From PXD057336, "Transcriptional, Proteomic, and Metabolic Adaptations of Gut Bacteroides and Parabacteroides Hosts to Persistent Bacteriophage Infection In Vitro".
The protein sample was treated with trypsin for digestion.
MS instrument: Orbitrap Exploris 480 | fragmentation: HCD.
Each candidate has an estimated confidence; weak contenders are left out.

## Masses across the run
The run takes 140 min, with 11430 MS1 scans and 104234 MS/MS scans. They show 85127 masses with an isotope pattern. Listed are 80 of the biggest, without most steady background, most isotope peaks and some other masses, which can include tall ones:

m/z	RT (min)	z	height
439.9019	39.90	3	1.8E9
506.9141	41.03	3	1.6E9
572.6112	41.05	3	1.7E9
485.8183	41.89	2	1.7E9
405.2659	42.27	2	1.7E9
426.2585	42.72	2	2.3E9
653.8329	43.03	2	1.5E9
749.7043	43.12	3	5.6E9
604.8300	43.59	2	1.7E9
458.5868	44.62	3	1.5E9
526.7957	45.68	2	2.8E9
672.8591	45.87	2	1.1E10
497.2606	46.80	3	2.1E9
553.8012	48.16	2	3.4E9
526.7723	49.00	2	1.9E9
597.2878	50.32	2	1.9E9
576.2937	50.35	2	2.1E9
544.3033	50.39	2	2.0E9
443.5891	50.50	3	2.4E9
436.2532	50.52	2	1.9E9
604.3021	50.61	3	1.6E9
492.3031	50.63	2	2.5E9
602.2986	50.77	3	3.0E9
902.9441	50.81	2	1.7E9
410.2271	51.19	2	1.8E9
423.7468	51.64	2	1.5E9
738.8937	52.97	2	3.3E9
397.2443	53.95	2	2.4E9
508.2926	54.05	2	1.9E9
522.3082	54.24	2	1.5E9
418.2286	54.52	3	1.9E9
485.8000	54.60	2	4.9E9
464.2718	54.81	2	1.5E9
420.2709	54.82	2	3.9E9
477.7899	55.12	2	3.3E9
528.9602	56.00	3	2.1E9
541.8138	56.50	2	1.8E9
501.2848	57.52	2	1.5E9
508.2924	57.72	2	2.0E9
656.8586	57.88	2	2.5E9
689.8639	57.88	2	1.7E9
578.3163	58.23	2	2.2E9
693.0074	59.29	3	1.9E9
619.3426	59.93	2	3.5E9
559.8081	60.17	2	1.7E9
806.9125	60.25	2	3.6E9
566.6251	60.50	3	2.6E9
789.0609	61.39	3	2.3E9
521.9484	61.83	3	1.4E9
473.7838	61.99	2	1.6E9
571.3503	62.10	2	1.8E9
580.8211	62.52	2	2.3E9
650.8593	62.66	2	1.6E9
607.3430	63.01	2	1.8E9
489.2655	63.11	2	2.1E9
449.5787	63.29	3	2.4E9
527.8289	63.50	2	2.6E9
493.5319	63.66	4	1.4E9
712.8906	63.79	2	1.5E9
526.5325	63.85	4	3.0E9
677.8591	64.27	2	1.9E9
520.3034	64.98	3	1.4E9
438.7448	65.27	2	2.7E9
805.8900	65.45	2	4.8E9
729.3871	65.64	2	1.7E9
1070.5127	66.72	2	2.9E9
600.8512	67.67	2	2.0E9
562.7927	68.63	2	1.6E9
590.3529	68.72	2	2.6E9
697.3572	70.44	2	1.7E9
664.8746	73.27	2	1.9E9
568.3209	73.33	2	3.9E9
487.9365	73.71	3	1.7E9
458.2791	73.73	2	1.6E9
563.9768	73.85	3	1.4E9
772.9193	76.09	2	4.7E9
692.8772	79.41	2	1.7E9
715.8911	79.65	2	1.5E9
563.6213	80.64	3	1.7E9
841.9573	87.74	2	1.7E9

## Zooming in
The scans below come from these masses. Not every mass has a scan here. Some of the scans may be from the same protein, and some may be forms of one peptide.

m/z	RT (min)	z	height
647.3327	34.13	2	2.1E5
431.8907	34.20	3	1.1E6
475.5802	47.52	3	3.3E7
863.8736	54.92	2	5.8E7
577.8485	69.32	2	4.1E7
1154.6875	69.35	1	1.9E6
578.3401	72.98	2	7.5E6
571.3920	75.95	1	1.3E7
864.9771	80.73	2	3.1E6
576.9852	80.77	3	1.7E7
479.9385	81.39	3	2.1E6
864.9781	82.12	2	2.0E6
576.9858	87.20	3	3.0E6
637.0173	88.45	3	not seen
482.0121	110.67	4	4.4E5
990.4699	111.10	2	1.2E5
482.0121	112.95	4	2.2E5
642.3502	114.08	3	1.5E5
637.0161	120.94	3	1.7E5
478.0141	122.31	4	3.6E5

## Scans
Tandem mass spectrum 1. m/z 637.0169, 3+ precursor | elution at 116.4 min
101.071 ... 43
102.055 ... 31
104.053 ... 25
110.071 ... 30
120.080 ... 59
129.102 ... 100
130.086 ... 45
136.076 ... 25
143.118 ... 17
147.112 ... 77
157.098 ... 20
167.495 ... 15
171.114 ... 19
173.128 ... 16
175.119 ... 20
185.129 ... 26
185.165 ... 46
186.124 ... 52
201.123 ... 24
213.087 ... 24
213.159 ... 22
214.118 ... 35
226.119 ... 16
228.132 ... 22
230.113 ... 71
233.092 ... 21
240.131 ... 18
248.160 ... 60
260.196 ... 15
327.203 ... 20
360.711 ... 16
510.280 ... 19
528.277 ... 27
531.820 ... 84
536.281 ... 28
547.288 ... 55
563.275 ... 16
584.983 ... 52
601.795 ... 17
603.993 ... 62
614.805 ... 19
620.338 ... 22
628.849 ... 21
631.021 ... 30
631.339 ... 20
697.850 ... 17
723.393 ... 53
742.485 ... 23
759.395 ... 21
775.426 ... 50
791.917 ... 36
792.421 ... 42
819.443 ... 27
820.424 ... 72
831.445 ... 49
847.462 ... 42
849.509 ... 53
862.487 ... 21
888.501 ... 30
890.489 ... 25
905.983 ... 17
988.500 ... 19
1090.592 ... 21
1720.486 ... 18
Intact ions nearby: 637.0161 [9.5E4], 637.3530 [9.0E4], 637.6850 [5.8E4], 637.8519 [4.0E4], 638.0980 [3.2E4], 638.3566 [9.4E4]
Peaks accounted for:
m/z 102.055: imm(E)
m/z 104.053: imm(M)
m/z 110.071: imm(H)
m/z 129.102: a2
m/z 130.086: y1-NH3
m/z 147.112: y1
m/z 157.098: b2
m/z 228.132: GIG internal
m/z 248.160: y2
m/z 327.203: b4
m/z 510.280: y8++
m/z 528.277: LREE internal
m/z 547.288: y15+++
m/z 584.983: y16+++
m/z 603.993: y17+++
m/z 628.849: y11-H2O++
m/z 631.021: precursor-H2O+++
m/z 631.339: precursor-NH3+++
m/z 723.393: y13++
m/z 775.426: y6
m/z 791.917: y14++
m/z 792.421: y14++ isotope
m/z 819.443: b9
m/z 820.424: y15++
m/z 831.445: b16++
m/z 862.487: a10
m/z 888.501: y7
m/z 890.489: b10
m/z 1090.592: y9
Sequences that fit:
1. VGIGHGNLAAMLLREETK (secure, 99%)

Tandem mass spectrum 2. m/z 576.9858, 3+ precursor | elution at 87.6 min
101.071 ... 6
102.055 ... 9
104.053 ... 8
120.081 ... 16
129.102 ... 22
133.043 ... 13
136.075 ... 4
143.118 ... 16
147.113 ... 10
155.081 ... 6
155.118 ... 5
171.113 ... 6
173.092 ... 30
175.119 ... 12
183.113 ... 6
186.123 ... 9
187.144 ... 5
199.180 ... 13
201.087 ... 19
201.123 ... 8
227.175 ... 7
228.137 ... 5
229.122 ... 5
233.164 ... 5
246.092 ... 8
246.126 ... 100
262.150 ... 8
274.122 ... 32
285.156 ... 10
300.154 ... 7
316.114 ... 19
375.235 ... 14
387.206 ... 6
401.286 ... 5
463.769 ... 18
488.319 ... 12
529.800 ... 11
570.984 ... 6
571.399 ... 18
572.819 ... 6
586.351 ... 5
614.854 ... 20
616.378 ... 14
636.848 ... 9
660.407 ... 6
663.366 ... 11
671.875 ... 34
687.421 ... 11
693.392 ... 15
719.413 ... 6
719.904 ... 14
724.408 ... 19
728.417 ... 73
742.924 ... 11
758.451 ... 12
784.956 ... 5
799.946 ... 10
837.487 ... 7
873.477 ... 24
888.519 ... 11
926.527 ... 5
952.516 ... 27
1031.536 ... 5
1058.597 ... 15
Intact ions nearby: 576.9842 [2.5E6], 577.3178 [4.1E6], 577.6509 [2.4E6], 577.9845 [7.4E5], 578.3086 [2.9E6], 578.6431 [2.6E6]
Peaks accounted for:
m/z 101.071: imm(Q)
m/z 133.043: a1
m/z 143.118: GL-CO internal
m/z 171.113: GL internal
m/z 175.119: y1
m/z 183.113: IS-H2O internal
m/z 186.123: GK internal
m/z 199.180: IL-CO internal
m/z 201.123: IS internal
m/z 227.175: IL internal
m/z 246.126: a2
m/z 262.150: y2
m/z 274.122: b2
m/z 285.156: LNG internal
m/z 375.235: y3
m/z 387.206: b3
m/z 488.319: y4
m/z 529.800: y10++
m/z 570.984: precursor-H2O+++
m/z 614.854: y12++
m/z 616.378: y5
m/z 663.366: y13-NH3++
m/z 671.875: y13++
m/z 687.421: y6
m/z 719.413: y14-H2O++
m/z 719.904: y14-NH3++
m/z 728.417: y14++
m/z 758.451: y7
m/z 784.956: y15++
m/z 873.477: y8
m/z 1058.597: y10
Sequences that fit:
1. C[+57.0215]ILNGLGKDAAQIISR (secure, 99%)
Another precursor seems to contribute: AEDLFM[+15.9949]LGIK (2+), giving y1 147.113, b2 201.087, b3 316.114, y6 724.408, y7 837.487, y8 952.516

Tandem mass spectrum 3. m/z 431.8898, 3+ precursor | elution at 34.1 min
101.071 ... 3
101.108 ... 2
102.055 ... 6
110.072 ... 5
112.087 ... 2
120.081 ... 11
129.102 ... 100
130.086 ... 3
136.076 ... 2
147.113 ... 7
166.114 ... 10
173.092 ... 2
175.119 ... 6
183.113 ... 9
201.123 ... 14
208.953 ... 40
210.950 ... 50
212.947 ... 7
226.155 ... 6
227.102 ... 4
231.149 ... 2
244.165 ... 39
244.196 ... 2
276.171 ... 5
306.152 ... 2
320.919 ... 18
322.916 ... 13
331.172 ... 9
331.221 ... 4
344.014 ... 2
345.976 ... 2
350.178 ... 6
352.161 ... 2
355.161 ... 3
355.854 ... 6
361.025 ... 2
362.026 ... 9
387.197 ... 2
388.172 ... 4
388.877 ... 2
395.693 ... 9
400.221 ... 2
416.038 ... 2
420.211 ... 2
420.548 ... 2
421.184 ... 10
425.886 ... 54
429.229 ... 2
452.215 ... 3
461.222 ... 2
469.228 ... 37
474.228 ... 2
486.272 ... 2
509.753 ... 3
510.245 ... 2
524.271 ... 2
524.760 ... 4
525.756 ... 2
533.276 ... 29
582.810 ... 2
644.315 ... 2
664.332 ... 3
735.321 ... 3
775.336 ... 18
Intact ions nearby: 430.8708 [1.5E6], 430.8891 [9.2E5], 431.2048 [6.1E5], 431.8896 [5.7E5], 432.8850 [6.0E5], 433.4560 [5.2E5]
Peaks accounted for:
m/z 101.071: imm(Q)
m/z 101.108: imm(K)
m/z 102.055: a1
m/z 112.087: imm(R-NH3)
m/z 120.081: imm(F)
m/z 166.114: y2++
m/z 175.119: y1
m/z 201.123: a2
m/z 331.172: y5++
m/z 331.221: y2
m/z 355.854: y8+++
m/z 388.877: y9+++
m/z 395.693: y6++
m/z 425.886: precursor-H2O+++
m/z 469.228: y7++
m/z 486.272: b4-H2O
m/z 524.271: y8-H2O++
m/z 524.760: y8-NH3++
m/z 533.276: y8++
m/z 582.810: y9++
m/z 644.315: y5-NH3
Sequences that fit:
1. EVKFESQDRR (secure, 99%)

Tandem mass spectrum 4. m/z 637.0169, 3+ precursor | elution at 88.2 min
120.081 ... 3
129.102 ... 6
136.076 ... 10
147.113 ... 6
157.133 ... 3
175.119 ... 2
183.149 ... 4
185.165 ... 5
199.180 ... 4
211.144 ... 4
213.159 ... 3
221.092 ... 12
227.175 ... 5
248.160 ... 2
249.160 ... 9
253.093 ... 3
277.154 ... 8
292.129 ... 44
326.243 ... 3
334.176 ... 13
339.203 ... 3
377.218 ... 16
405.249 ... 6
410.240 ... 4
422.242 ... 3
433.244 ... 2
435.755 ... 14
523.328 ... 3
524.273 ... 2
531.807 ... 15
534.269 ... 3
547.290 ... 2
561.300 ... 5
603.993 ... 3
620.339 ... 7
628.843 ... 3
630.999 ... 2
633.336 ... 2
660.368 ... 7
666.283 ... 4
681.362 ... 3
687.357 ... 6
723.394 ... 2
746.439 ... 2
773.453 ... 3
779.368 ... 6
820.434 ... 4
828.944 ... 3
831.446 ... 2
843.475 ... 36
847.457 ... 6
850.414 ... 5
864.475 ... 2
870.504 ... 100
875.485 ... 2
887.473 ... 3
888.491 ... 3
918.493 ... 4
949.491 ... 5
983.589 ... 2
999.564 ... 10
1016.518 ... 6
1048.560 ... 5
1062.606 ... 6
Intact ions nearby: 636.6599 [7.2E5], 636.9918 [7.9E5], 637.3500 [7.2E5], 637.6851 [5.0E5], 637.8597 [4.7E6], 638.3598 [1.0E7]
The same precursor as scan 1, but 28 min earlier. The peaks in common include that scan's b16++, y1, y2, y13++, y15++, y15+++ and y17+++.
Peaks accounted for:
m/z 129.102: a2
m/z 147.113: y1
m/z 248.160: y2
m/z 435.755: y7-H2O++
m/z 547.290: y15+++
m/z 603.993: y17+++
m/z 723.394: y13++
m/z 820.434: y15++
m/z 831.446: b16++
m/z 870.504: y7-H2O
Sequences that fit:
1. VGIGHGNLAAMLLREETK (uncertain, 60%)
Another precursor seems to contribute: YGAIPIVGDLTR (2+), giving y1 175.119, b2 221.092, b3 292.129, y5 561.300, y6 660.368, y7 773.453, y9 983.589

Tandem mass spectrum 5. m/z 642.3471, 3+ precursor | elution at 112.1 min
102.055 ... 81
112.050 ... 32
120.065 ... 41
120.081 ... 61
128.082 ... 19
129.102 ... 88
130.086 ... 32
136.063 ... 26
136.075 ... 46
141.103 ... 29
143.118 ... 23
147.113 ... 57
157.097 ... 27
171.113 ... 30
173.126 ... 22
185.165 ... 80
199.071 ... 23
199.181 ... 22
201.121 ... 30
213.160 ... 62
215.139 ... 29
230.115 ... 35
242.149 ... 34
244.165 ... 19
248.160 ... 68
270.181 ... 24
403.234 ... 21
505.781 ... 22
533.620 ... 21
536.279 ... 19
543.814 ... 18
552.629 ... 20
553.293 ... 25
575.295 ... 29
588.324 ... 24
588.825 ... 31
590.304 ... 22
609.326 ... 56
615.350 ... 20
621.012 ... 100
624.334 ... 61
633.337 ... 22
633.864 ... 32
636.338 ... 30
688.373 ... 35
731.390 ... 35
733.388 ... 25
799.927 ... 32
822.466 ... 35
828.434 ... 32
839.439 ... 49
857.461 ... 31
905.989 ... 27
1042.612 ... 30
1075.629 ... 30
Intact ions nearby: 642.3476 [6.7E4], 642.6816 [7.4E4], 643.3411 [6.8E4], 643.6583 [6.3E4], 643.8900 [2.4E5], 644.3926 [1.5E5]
Compared with scan 1, the neutral mass is about 15.99 Da heavier. Recurring here: that scan's b2, y1 and y2. Moved by the same mass, divided by the ion's charge: scan 1's b16++ to 839.439, y13++ to 731.390, y14++ to 799.927, y15++ to 828.434, y17+++ to 609.326.
Peaks accounted for:
m/z 102.055: imm(E)
m/z 129.102: a2
m/z 130.086: y1-NH3
m/z 147.113: y1
m/z 157.097: b2
m/z 248.160: y2
m/z 270.181: b3
m/z 609.326: y17+++
m/z 621.012: precursor-CH4SO+++
m/z 636.338: precursor-H2O+++
m/z 731.390: y13++
m/z 799.927: y14++
m/z 828.434: y15++
m/z 839.439: b16++
Sequences that fit:
1. VGIGHGNLAAM[+15.9949]LLREETK (probable, 90%)

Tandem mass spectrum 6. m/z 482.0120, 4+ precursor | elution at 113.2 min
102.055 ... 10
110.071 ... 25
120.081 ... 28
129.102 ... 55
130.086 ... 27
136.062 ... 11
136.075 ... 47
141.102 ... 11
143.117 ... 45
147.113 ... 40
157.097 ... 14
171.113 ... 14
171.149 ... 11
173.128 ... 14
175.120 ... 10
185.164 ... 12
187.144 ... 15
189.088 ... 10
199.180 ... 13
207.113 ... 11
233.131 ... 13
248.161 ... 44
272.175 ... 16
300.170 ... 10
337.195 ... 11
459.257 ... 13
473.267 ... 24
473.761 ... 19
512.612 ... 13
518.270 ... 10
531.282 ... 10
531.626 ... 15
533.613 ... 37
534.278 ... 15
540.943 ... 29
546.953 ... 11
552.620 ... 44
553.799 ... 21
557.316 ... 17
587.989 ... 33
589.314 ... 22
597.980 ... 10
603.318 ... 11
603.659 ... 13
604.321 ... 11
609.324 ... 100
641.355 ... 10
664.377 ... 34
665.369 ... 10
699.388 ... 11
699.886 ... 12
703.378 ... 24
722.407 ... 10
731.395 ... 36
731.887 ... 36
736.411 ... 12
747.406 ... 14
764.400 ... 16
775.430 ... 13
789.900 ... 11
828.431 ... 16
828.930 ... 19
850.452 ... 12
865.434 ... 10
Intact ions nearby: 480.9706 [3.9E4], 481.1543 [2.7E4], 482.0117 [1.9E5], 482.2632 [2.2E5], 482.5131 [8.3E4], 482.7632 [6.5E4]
The same neutral mass as scan 5, at another charge. Shared peaks include that scan's b2, y1, y2, y13++, y15++ and y17+++.
Peaks accounted for:
m/z 102.055: imm(E)
m/z 110.071: imm(H)
m/z 129.102: a2
m/z 130.086: y1-NH3
m/z 147.113: y1
m/z 157.097: b2
m/z 248.161: y2
m/z 533.613: y14+++
m/z 552.620: y15+++
m/z 553.799: y9++
m/z 557.316: y10-CH4SO++
m/z 589.314: y10++
m/z 609.324: y17+++
m/z 699.388: y13-CH4SO++
m/z 699.886: y13-CH4SO++ isotope
m/z 731.395: y13++
m/z 775.430: y6
m/z 828.431: y15++
m/z 828.930: y15++ isotope
Sequences that fit:
1. VGIGHGNLAAM[+15.9949]LLREETK (secure, 99%)

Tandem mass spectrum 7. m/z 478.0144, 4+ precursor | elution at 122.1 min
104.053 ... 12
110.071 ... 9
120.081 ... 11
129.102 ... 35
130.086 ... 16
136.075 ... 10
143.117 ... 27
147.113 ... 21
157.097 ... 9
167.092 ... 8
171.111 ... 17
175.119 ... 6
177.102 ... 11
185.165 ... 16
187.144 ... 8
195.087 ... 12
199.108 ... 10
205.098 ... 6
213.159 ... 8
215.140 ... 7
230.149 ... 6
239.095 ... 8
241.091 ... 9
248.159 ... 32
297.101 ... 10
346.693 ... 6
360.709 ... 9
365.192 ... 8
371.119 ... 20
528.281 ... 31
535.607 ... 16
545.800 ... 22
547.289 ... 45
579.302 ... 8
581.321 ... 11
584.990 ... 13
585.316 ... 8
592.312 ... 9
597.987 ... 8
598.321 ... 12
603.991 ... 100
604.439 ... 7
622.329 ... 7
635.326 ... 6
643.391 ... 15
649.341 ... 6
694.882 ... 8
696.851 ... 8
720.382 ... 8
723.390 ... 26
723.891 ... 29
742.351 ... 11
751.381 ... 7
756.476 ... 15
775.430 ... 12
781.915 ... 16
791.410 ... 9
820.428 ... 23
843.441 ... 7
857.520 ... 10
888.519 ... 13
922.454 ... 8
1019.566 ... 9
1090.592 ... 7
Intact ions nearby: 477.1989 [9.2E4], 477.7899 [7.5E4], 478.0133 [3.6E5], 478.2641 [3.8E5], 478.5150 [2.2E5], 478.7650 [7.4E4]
Same neutral mass as scan 1, at another charge, but 6 min later. The peaks in common include that scan's y6, y7, y9, y13++, y15++, y15+++, y16+++ and y17+++.
Peaks accounted for:
m/z 104.053: imm(M)
m/z 110.071: imm(H)
m/z 129.102: a2
m/z 130.086: y1-NH3
m/z 143.117: GI-CO internal
m/z 147.113: y1
m/z 157.097: b2
m/z 167.092: GH-CO internal
m/z 171.111: GI internal
m/z 195.087: GH internal
m/z 230.149: y2-H2O
m/z 248.159: y2
m/z 365.192: GIGH internal
m/z 528.281: y14+++
m/z 545.800: y9++
m/z 547.289: y15+++
m/z 581.321: y10++
m/z 584.990: y16+++
m/z 603.991: y17+++
m/z 635.326: b7
m/z 694.882: y12++
m/z 723.390: y13++
m/z 723.891: y13++ isotope
m/z 775.430: y6
m/z 820.428: y15++
m/z 888.519: y7
m/z 1019.566: y8
m/z 1090.592: y9
Sequences that fit:
1. VGIGHGNLAAMLLREETK (secure, 99%)

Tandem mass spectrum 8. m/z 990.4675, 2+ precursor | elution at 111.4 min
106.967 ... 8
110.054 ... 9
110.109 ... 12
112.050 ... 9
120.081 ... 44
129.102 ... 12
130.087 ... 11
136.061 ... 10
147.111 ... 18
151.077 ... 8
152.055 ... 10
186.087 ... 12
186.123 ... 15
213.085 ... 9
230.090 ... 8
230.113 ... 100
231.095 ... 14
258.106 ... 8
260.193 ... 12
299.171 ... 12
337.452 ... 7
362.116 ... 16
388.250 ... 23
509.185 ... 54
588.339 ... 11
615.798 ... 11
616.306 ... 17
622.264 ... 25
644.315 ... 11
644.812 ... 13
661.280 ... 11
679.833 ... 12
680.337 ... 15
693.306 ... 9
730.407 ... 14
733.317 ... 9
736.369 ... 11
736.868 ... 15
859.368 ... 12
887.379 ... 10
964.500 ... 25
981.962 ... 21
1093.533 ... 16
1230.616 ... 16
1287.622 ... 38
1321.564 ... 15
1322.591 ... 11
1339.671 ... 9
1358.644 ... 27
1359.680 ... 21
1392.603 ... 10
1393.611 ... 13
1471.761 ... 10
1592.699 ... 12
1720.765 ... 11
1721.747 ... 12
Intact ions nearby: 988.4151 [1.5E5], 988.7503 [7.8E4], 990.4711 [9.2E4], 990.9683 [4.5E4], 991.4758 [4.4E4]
Peaks accounted for:
m/z 120.081: imm(F)
m/z 129.102: y1-H2O
m/z 130.087: y1-NH3
m/z 147.111: y1
m/z 258.106: AEG internal
m/z 260.193: y2
m/z 362.116: b3
m/z 388.250: y4
m/z 509.185: b4
m/z 588.339: y6
m/z 615.798: y12++
m/z 622.264: b5
m/z 644.315: y13++
m/z 644.812: y13++ isotope
m/z 661.280: b12++
m/z 679.833: y14++
m/z 680.337: y14++ isotope
m/z 693.306: b6
m/z 730.407: y8
m/z 736.369: y15++
m/z 736.868: y15++ isotope
m/z 887.379: b8
m/z 964.500: y10
m/z 981.962: precursor-NH3++
m/z 1093.533: y11
m/z 1230.616: y12
m/z 1287.622: y13
m/z 1321.564: b12
m/z 1358.644: y14
m/z 1392.603: b13
m/z 1393.611: b13 isotope
m/z 1471.761: y15
m/z 1592.699: b15
m/z 1720.765: b17
Sequences that fit:
1. C[+39.9949]FAFLAGHESFAAAEGAIK (favoured, 70%)

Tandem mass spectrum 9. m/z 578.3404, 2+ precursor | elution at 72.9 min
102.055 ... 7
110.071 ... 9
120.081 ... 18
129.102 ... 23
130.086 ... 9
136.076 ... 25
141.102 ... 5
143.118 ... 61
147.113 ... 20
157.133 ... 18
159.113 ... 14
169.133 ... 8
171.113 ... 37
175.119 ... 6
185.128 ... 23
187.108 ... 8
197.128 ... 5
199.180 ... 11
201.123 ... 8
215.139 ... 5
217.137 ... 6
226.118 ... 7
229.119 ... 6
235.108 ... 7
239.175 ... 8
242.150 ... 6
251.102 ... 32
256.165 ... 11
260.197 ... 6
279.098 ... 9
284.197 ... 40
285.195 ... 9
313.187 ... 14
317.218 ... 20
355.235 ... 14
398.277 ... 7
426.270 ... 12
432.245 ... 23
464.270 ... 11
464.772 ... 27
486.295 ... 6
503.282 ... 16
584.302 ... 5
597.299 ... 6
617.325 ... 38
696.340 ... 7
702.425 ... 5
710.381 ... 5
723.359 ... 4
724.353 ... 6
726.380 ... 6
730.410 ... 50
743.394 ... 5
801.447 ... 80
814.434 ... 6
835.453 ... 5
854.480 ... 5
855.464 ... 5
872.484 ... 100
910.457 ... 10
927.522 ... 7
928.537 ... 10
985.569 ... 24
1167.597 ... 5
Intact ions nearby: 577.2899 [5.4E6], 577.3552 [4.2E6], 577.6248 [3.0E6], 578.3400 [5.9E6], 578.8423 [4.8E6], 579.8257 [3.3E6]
Peaks accounted for:
m/z 129.102: y1-H2O
m/z 130.086: y1-NH3
m/z 143.118: a2
m/z 147.113: y1
m/z 157.133: IA-CO internal
m/z 171.113: b2
m/z 185.128: IA internal
m/z 256.165: IAA internal
m/z 260.197: y2
m/z 284.197: b3
m/z 317.218: y3
m/z 355.235: b4
m/z 398.277: a5
m/z 426.270: b5
m/z 432.245: y4
m/z 503.282: y5
m/z 617.325: y6
m/z 730.410: y7
m/z 801.447: y8
m/z 855.464: y9-NH3
m/z 872.484: y9
m/z 985.569: y10
Sequences that fit:
1. GIIAALNAN[+0.9840]GIK (secure, 99%)

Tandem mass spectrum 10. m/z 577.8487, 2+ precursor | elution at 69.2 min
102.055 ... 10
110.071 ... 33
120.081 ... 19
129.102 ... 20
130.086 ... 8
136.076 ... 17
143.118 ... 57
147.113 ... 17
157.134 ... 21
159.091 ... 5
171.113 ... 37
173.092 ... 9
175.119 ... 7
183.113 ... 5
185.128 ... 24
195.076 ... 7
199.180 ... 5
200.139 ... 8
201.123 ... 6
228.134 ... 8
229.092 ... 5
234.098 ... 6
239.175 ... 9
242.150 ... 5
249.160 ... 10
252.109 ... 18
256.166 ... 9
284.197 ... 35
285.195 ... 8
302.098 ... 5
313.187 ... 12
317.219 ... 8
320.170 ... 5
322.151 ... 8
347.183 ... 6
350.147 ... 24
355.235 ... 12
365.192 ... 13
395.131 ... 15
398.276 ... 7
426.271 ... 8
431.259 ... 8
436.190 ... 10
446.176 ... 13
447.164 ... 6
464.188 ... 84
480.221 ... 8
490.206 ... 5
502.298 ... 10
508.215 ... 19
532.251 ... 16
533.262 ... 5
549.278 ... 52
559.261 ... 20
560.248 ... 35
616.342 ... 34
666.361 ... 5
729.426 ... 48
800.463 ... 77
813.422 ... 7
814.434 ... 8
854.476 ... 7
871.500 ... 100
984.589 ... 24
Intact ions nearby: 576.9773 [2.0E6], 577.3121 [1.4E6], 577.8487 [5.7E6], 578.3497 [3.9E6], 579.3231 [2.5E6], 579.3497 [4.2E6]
Relative to scan 9, the neutral mass is about 0.98 Da lighter. The peaks in common include scan 9's b2, b3, b4, b5, y1 and y3. Moved by the same mass: scan 9's y4 to 431.259, y5 to 502.298, y6 to 616.342, y7 to 729.426, y8 to 800.463.
Peaks accounted for:
m/z 129.102: y1-H2O
m/z 130.086: y1-NH3
m/z 143.118: a2
m/z 147.113: y1
m/z 157.134: IA-CO internal
m/z 171.113: b2
m/z 185.128: IA internal
m/z 200.139: LN-CO internal
m/z 228.134: LN internal
m/z 256.166: IAA internal
m/z 284.197: b3
m/z 317.219: y3
m/z 355.235: b4
m/z 398.276: a5
m/z 426.271: b5
m/z 431.259: y4
m/z 502.298: y5
m/z 616.342: y6
m/z 729.426: y7
m/z 800.463: y8
m/z 854.476: y9-NH3
m/z 871.500: y9
m/z 984.589: y10
Sequences that fit:
1. GIIAALNANGIK (secure, 99%)

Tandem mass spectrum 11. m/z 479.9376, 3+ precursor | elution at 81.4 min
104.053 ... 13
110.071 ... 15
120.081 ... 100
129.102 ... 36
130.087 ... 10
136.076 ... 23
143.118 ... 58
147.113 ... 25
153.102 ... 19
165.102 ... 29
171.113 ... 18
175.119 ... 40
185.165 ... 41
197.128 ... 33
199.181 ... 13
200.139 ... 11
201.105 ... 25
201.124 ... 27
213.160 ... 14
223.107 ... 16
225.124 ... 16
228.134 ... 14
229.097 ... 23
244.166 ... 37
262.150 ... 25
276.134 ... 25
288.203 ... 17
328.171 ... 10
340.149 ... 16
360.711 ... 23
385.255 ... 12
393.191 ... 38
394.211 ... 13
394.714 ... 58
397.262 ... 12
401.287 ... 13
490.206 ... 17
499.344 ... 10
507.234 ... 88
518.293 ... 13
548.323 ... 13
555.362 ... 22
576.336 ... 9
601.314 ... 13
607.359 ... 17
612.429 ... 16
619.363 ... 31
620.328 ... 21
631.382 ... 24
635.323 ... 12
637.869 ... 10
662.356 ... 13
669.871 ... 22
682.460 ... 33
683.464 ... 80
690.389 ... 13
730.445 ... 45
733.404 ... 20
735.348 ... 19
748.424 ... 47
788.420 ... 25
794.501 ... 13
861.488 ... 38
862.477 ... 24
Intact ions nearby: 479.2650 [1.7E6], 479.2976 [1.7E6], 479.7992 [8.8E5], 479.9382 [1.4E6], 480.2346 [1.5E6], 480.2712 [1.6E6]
Against scan 7, this peptide measures about 471.24 Da lighter. Shared peaks include that scan's b7. Moved by the same mass: that scan's y8 to 548.323 (y4 here), y9 to 619.363 (y5 here).
Peaks accounted for:
m/z 104.053: imm(M)
m/z 110.071: imm(H)
m/z 129.102: a2
m/z 175.119: y1
m/z 288.203: y2
m/z 401.287: y3
m/z 548.323: y4
m/z 555.362: y5-CH4SO
m/z 619.363: y5
m/z 635.323: b7
m/z 637.869: y13-CH4SO++
m/z 669.871: y13++
m/z 690.389: y6
Sequences that fit:
1. VGIGHGNLAAM[+15.9949]LLR (secure, 99%)

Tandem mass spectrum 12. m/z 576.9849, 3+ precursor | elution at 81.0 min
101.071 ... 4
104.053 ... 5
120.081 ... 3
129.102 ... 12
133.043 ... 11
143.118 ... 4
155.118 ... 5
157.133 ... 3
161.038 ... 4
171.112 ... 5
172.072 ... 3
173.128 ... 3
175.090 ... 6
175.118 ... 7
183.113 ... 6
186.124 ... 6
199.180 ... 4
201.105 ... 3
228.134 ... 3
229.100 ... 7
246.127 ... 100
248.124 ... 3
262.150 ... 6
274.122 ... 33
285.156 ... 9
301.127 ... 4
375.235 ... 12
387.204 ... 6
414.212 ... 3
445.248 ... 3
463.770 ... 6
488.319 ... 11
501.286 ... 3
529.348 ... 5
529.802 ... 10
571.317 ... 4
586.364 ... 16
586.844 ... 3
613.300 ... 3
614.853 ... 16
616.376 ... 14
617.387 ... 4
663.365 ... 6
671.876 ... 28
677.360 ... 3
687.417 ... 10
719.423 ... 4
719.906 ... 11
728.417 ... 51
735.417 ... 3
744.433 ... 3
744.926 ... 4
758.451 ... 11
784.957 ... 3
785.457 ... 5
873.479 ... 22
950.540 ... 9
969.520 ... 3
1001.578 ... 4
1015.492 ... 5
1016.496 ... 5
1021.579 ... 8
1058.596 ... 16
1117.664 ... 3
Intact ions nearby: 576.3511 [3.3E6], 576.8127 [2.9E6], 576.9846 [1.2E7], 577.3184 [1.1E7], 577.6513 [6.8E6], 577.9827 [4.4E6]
The same precursor as scan 2, but 7 min earlier. The peaks in common include scan 2's y7, y8, y10, y10++, y12++, y13++, y14++ and y15++.
Peaks accounted for:
m/z 101.071: imm(Q)
m/z 133.043: a1
m/z 143.118: GL-CO internal
m/z 171.112: GL internal
m/z 172.072: NG internal
m/z 175.118: y1
m/z 186.124: GK internal
m/z 228.134: LN internal
m/z 246.127: a2
m/z 262.150: y2
m/z 274.122: b2
m/z 285.156: LNG internal
m/z 375.235: y3
m/z 387.204: b3
m/z 488.319: y4
m/z 501.286: y9++
m/z 529.802: y10++
m/z 614.853: y12++
m/z 616.376: y5
m/z 663.365: y13-NH3++
m/z 671.876: y13++
m/z 687.417: y6
m/z 719.906: y14-NH3++
m/z 728.417: y14++
m/z 758.451: y7
m/z 784.957: y15++
m/z 785.457: y15++ isotope
m/z 873.479: y8
m/z 1001.578: y9
m/z 1058.596: y10
Sequences that fit:
1. C[+57.0215]ILNGLGKDAAQIISR (secure, 99%)

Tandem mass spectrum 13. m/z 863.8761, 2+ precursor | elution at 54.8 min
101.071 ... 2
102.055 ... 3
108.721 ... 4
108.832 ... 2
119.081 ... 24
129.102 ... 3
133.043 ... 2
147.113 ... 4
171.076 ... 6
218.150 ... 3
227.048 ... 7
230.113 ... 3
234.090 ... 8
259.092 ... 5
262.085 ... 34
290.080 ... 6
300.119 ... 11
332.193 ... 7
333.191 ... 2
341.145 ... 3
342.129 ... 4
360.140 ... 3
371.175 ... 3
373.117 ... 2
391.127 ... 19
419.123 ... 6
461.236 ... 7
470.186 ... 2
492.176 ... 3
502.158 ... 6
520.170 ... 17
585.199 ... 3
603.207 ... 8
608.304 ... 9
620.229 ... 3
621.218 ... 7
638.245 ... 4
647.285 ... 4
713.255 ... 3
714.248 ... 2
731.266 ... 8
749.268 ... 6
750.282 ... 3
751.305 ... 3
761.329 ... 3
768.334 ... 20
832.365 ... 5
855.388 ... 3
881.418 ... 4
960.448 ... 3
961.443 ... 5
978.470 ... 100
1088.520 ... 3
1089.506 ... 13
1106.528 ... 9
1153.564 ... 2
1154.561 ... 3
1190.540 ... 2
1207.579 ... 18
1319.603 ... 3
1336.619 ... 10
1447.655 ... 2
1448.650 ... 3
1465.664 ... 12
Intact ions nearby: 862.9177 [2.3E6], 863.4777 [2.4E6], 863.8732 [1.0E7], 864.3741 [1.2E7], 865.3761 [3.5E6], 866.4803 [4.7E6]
Peaks accounted for:
m/z 101.071: imm(Q)
m/z 102.055: imm(E)
m/z 129.102: y1-H2O
m/z 133.043: imm(C(cam))
m/z 147.113: y1
m/z 218.150: y2
m/z 230.113: TQ internal
m/z 234.090: a2
m/z 259.092: EE internal
m/z 262.085: b2
m/z 290.080: C[+57.0215]E internal
m/z 332.193: y3
m/z 342.129: EET-H2O internal
m/z 360.140: EET internal
m/z 371.175: PIC[+57.0215] internal
m/z 373.117: b3-H2O
m/z 391.127: b3
m/z 419.123: C[+57.0215]EE internal
m/z 461.236: y4
m/z 492.176: a4
m/z 502.158: b4-H2O
m/z 520.170: b4
m/z 603.207: b5-H2O
m/z 608.304: y5
m/z 621.218: b5
m/z 647.285: PIC[+57.0215]FE internal
m/z 731.266: b6-H2O
m/z 751.305: y6-NH3
m/z 761.329: PIC[+57.0215]FEN internal
m/z 768.334: y6
m/z 881.418: y7
m/z 961.443: y8-NH3
m/z 978.470: y8
m/z 1088.520: y9-H2O
m/z 1089.506: y9-NH3
m/z 1106.528: y9
m/z 1190.540: y10-NH3
m/z 1207.579: y10
m/z 1319.603: y11-NH3
m/z 1336.619: y11
m/z 1447.655: y12-H2O
m/z 1448.650: y12-H2O isotope
m/z 1465.664: y12
Sequences that fit:
1. TC[+57.0215]EETQPIC[+57.0215]FENAK (secure, 99%)

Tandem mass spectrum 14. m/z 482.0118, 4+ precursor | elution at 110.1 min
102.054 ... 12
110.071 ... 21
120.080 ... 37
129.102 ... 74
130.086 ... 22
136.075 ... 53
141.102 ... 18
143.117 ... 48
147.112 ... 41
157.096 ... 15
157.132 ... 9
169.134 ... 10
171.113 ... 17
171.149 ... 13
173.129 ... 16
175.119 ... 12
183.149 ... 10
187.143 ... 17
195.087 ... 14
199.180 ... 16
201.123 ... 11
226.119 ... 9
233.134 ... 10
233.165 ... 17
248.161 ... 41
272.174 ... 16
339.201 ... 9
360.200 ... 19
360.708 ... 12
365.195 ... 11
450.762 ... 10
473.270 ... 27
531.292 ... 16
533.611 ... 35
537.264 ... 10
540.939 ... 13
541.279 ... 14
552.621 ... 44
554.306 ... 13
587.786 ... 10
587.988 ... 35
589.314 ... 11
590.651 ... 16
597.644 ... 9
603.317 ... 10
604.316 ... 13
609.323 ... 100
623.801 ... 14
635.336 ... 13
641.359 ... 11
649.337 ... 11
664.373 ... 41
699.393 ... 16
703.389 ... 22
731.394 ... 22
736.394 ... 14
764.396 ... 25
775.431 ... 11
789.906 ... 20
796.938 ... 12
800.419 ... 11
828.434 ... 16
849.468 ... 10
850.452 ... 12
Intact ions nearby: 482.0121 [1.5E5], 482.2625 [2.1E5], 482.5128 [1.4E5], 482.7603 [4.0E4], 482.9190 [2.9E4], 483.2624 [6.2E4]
The same precursor as scan 6, but 3 min earlier. Recurring here: that scan's y2, y6, y10++, y13++, y14+++, y15++, y15+++ and y17+++.
Peaks accounted for:
m/z 102.054: imm(E)
m/z 110.071: imm(H)
m/z 129.102: a2
m/z 130.086: y1-NH3
m/z 147.112: y1
m/z 157.096: b2
m/z 248.161: y2
m/z 365.195: GIGH internal
m/z 533.611: y14+++
m/z 552.621: y15+++
m/z 589.314: y10++
m/z 609.323: y17+++
m/z 635.336: b7
m/z 699.393: y13-CH4SO++
m/z 731.394: y13++
m/z 775.431: y6
m/z 828.434: y15++
Sequences that fit:
1. VGIGHGNLAAM[+15.9949]LLREETK (secure, 99%)

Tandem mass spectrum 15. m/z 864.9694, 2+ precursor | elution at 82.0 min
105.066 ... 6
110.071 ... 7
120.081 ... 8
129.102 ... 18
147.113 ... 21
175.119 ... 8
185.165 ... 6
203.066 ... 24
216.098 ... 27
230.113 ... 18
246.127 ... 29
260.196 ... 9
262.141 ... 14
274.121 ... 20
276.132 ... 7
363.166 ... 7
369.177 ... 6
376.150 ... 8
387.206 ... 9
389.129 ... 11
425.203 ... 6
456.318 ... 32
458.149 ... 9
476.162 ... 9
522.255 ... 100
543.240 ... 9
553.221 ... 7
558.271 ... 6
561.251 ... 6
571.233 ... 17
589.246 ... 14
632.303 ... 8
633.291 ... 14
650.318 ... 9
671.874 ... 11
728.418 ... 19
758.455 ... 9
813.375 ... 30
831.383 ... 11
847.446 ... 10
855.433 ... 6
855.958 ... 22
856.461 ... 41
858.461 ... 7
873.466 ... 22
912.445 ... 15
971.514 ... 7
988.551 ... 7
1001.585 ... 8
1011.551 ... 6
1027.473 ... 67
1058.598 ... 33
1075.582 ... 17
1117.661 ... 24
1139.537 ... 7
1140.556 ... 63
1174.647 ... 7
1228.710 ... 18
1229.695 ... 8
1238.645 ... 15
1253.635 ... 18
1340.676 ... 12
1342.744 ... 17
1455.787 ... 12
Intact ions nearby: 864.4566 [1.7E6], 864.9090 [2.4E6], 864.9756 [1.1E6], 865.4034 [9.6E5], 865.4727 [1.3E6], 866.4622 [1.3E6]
The same neutral mass as scan 12, in a different charge state. Shared peaks include that scan's b3, y1, y7, y8, y9, y10, y13++ and y14++.
Peaks accounted for:
m/z 175.119: y1
m/z 246.127: a2
m/z 274.121: b2
m/z 387.206: b3
m/z 558.271: b5
m/z 671.874: y13++
m/z 728.418: y14++
m/z 758.455: y7
m/z 855.958: precursor-H2O++
m/z 856.461: b8
m/z 873.466: y8
m/z 971.514: b9
m/z 1001.585: y9
m/z 1058.598: y10
m/z 1228.710: y12
m/z 1342.744: y13
Sequences that fit:
1. C[+57.0215]ILNGLGKDAAQIISR (probable, 90%)
Another precursor seems to contribute: SDANSLIDVYQPYDK (2+), giving y1 147.113, b2 203.066, y2 262.141, y3 425.203, y4 522.255, y5 650.318, y6 813.375, y7 912.445, y8 1027.473, y9 1140.556, y10 1253.635, y11 1340.676

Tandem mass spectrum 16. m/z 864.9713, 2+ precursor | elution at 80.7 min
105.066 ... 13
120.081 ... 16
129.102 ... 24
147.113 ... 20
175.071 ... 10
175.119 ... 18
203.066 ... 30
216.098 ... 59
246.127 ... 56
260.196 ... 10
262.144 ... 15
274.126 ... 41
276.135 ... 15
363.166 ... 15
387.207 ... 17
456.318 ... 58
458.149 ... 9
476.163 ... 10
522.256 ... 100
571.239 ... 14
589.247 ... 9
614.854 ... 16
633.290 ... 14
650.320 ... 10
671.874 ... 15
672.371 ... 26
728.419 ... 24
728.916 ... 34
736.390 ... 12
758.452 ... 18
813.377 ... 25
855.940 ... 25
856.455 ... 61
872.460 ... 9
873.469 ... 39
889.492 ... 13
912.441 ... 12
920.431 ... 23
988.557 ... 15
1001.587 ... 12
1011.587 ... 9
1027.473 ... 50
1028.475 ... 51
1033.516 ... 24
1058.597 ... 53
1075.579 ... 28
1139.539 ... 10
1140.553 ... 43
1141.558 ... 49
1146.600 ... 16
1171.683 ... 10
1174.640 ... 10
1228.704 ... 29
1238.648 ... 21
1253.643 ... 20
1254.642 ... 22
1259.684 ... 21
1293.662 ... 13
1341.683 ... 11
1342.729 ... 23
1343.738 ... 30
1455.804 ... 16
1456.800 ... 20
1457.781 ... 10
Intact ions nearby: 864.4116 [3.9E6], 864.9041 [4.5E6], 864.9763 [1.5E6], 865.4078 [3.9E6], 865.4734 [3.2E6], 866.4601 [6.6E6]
Same precursor as scan 15. Recurring here: that scan's y7, y8, y9, y10, y12, y13, y13++ and y14++.
Peaks accounted for:
m/z 175.119: y1
m/z 246.127: a2
m/z 274.126: b2
m/z 387.207: b3
m/z 614.854: y12++
m/z 671.874: y13++
m/z 728.419: y14++
m/z 728.916: y14++ isotope
m/z 758.452: y7
m/z 856.455: b8
m/z 873.469: y8
m/z 1001.587: y9
m/z 1058.597: y10
m/z 1171.683: y11
m/z 1228.704: y12
m/z 1342.729: y13
m/z 1343.738: y13 isotope
m/z 1455.804: y14
m/z 1456.800: y14 isotope
Sequences that fit:
1. C[+57.0215]ILNGLGKDAAQIISR (secure, 99%)
Another precursor seems to contribute: SDANSLIDVYQPYDK (2+), giving y1 147.113, b2 203.066, y4 522.256, y6 813.377, y7 912.441, y8 1027.473, y9 1140.553, y10 1253.643

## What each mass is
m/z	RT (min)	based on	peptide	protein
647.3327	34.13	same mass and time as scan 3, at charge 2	EVKFESQDRR	GGGtGRT protein (A0A6N2T2P9)
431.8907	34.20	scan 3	EVKFESQDRR	GGGtGRT protein (A0A6N2T2P9)
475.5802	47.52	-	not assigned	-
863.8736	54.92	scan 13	TC[+57.0215]EETQPIC[+57.0215]FENAK	GGGtGRT protein (A0A6N2T2P9)
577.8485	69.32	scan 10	GIIAALNANGIK	GGGtGRT protein (A0A6N2T2P9)
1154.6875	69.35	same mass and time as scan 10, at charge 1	GIIAALNANGIK	GGGtGRT protein (A0A6N2T2P9)
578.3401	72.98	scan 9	GIIAALNAN[+0.9840]GIK	GGGtGRT protein (A0A6N2T2P9)
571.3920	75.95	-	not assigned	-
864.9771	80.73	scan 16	C[+57.0215]ILNGLGKDAAQIISR	GGGtGRT protein (A0A6N2T2P9)
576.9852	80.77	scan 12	C[+57.0215]ILNGLGKDAAQIISR	GGGtGRT protein (A0A6N2T2P9)
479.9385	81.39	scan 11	VGIGHGNLAAM[+15.9949]LLR	GGGtGRT protein (A0A6N2T2P9)
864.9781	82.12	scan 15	C[+57.0215]ILNGLGKDAAQIISR	GGGtGRT protein (A0A6N2T2P9)
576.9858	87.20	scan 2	C[+57.0215]ILNGLGKDAAQIISR	GGGtGRT protein (A0A6N2T2P9)
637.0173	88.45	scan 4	VGIGHGNLAAMLLREETK (uncertain)	GGGtGRT protein (A0A6N2T2P9), if the peptide is right
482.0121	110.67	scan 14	VGIGHGNLAAM[+15.9949]LLREETK	GGGtGRT protein (A0A6N2T2P9)
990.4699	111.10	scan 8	C[+39.9949]FAFLAGHESFAAAEGAIK (uncertain)	GGGtGRT protein (A0A6N2T2P9), if the peptide is right
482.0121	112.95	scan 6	VGIGHGNLAAM[+15.9949]LLREETK	GGGtGRT protein (A0A6N2T2P9)
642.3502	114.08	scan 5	VGIGHGNLAAM[+15.9949]LLREETK	GGGtGRT protein (A0A6N2T2P9)
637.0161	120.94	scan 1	VGIGHGNLAAMLLREETK	GGGtGRT protein (A0A6N2T2P9)
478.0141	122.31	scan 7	VGIGHGNLAAMLLREETK	GGGtGRT protein (A0A6N2T2P9)

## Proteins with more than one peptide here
- Scans 1, 2, 3, 5, 6, 7, 9, 10, 11, 12, 13, 14, 15 and 16: 6 peptides of GGGtGRT protein (BILFYP9_01378, A0A6N2T2P9, Bacteroides intestinalis). These scans cover residues 4-13, 16-27, 46-59, 103-120 and 154-169 of its 336 residues. Scans 4 and 8 may belong here too.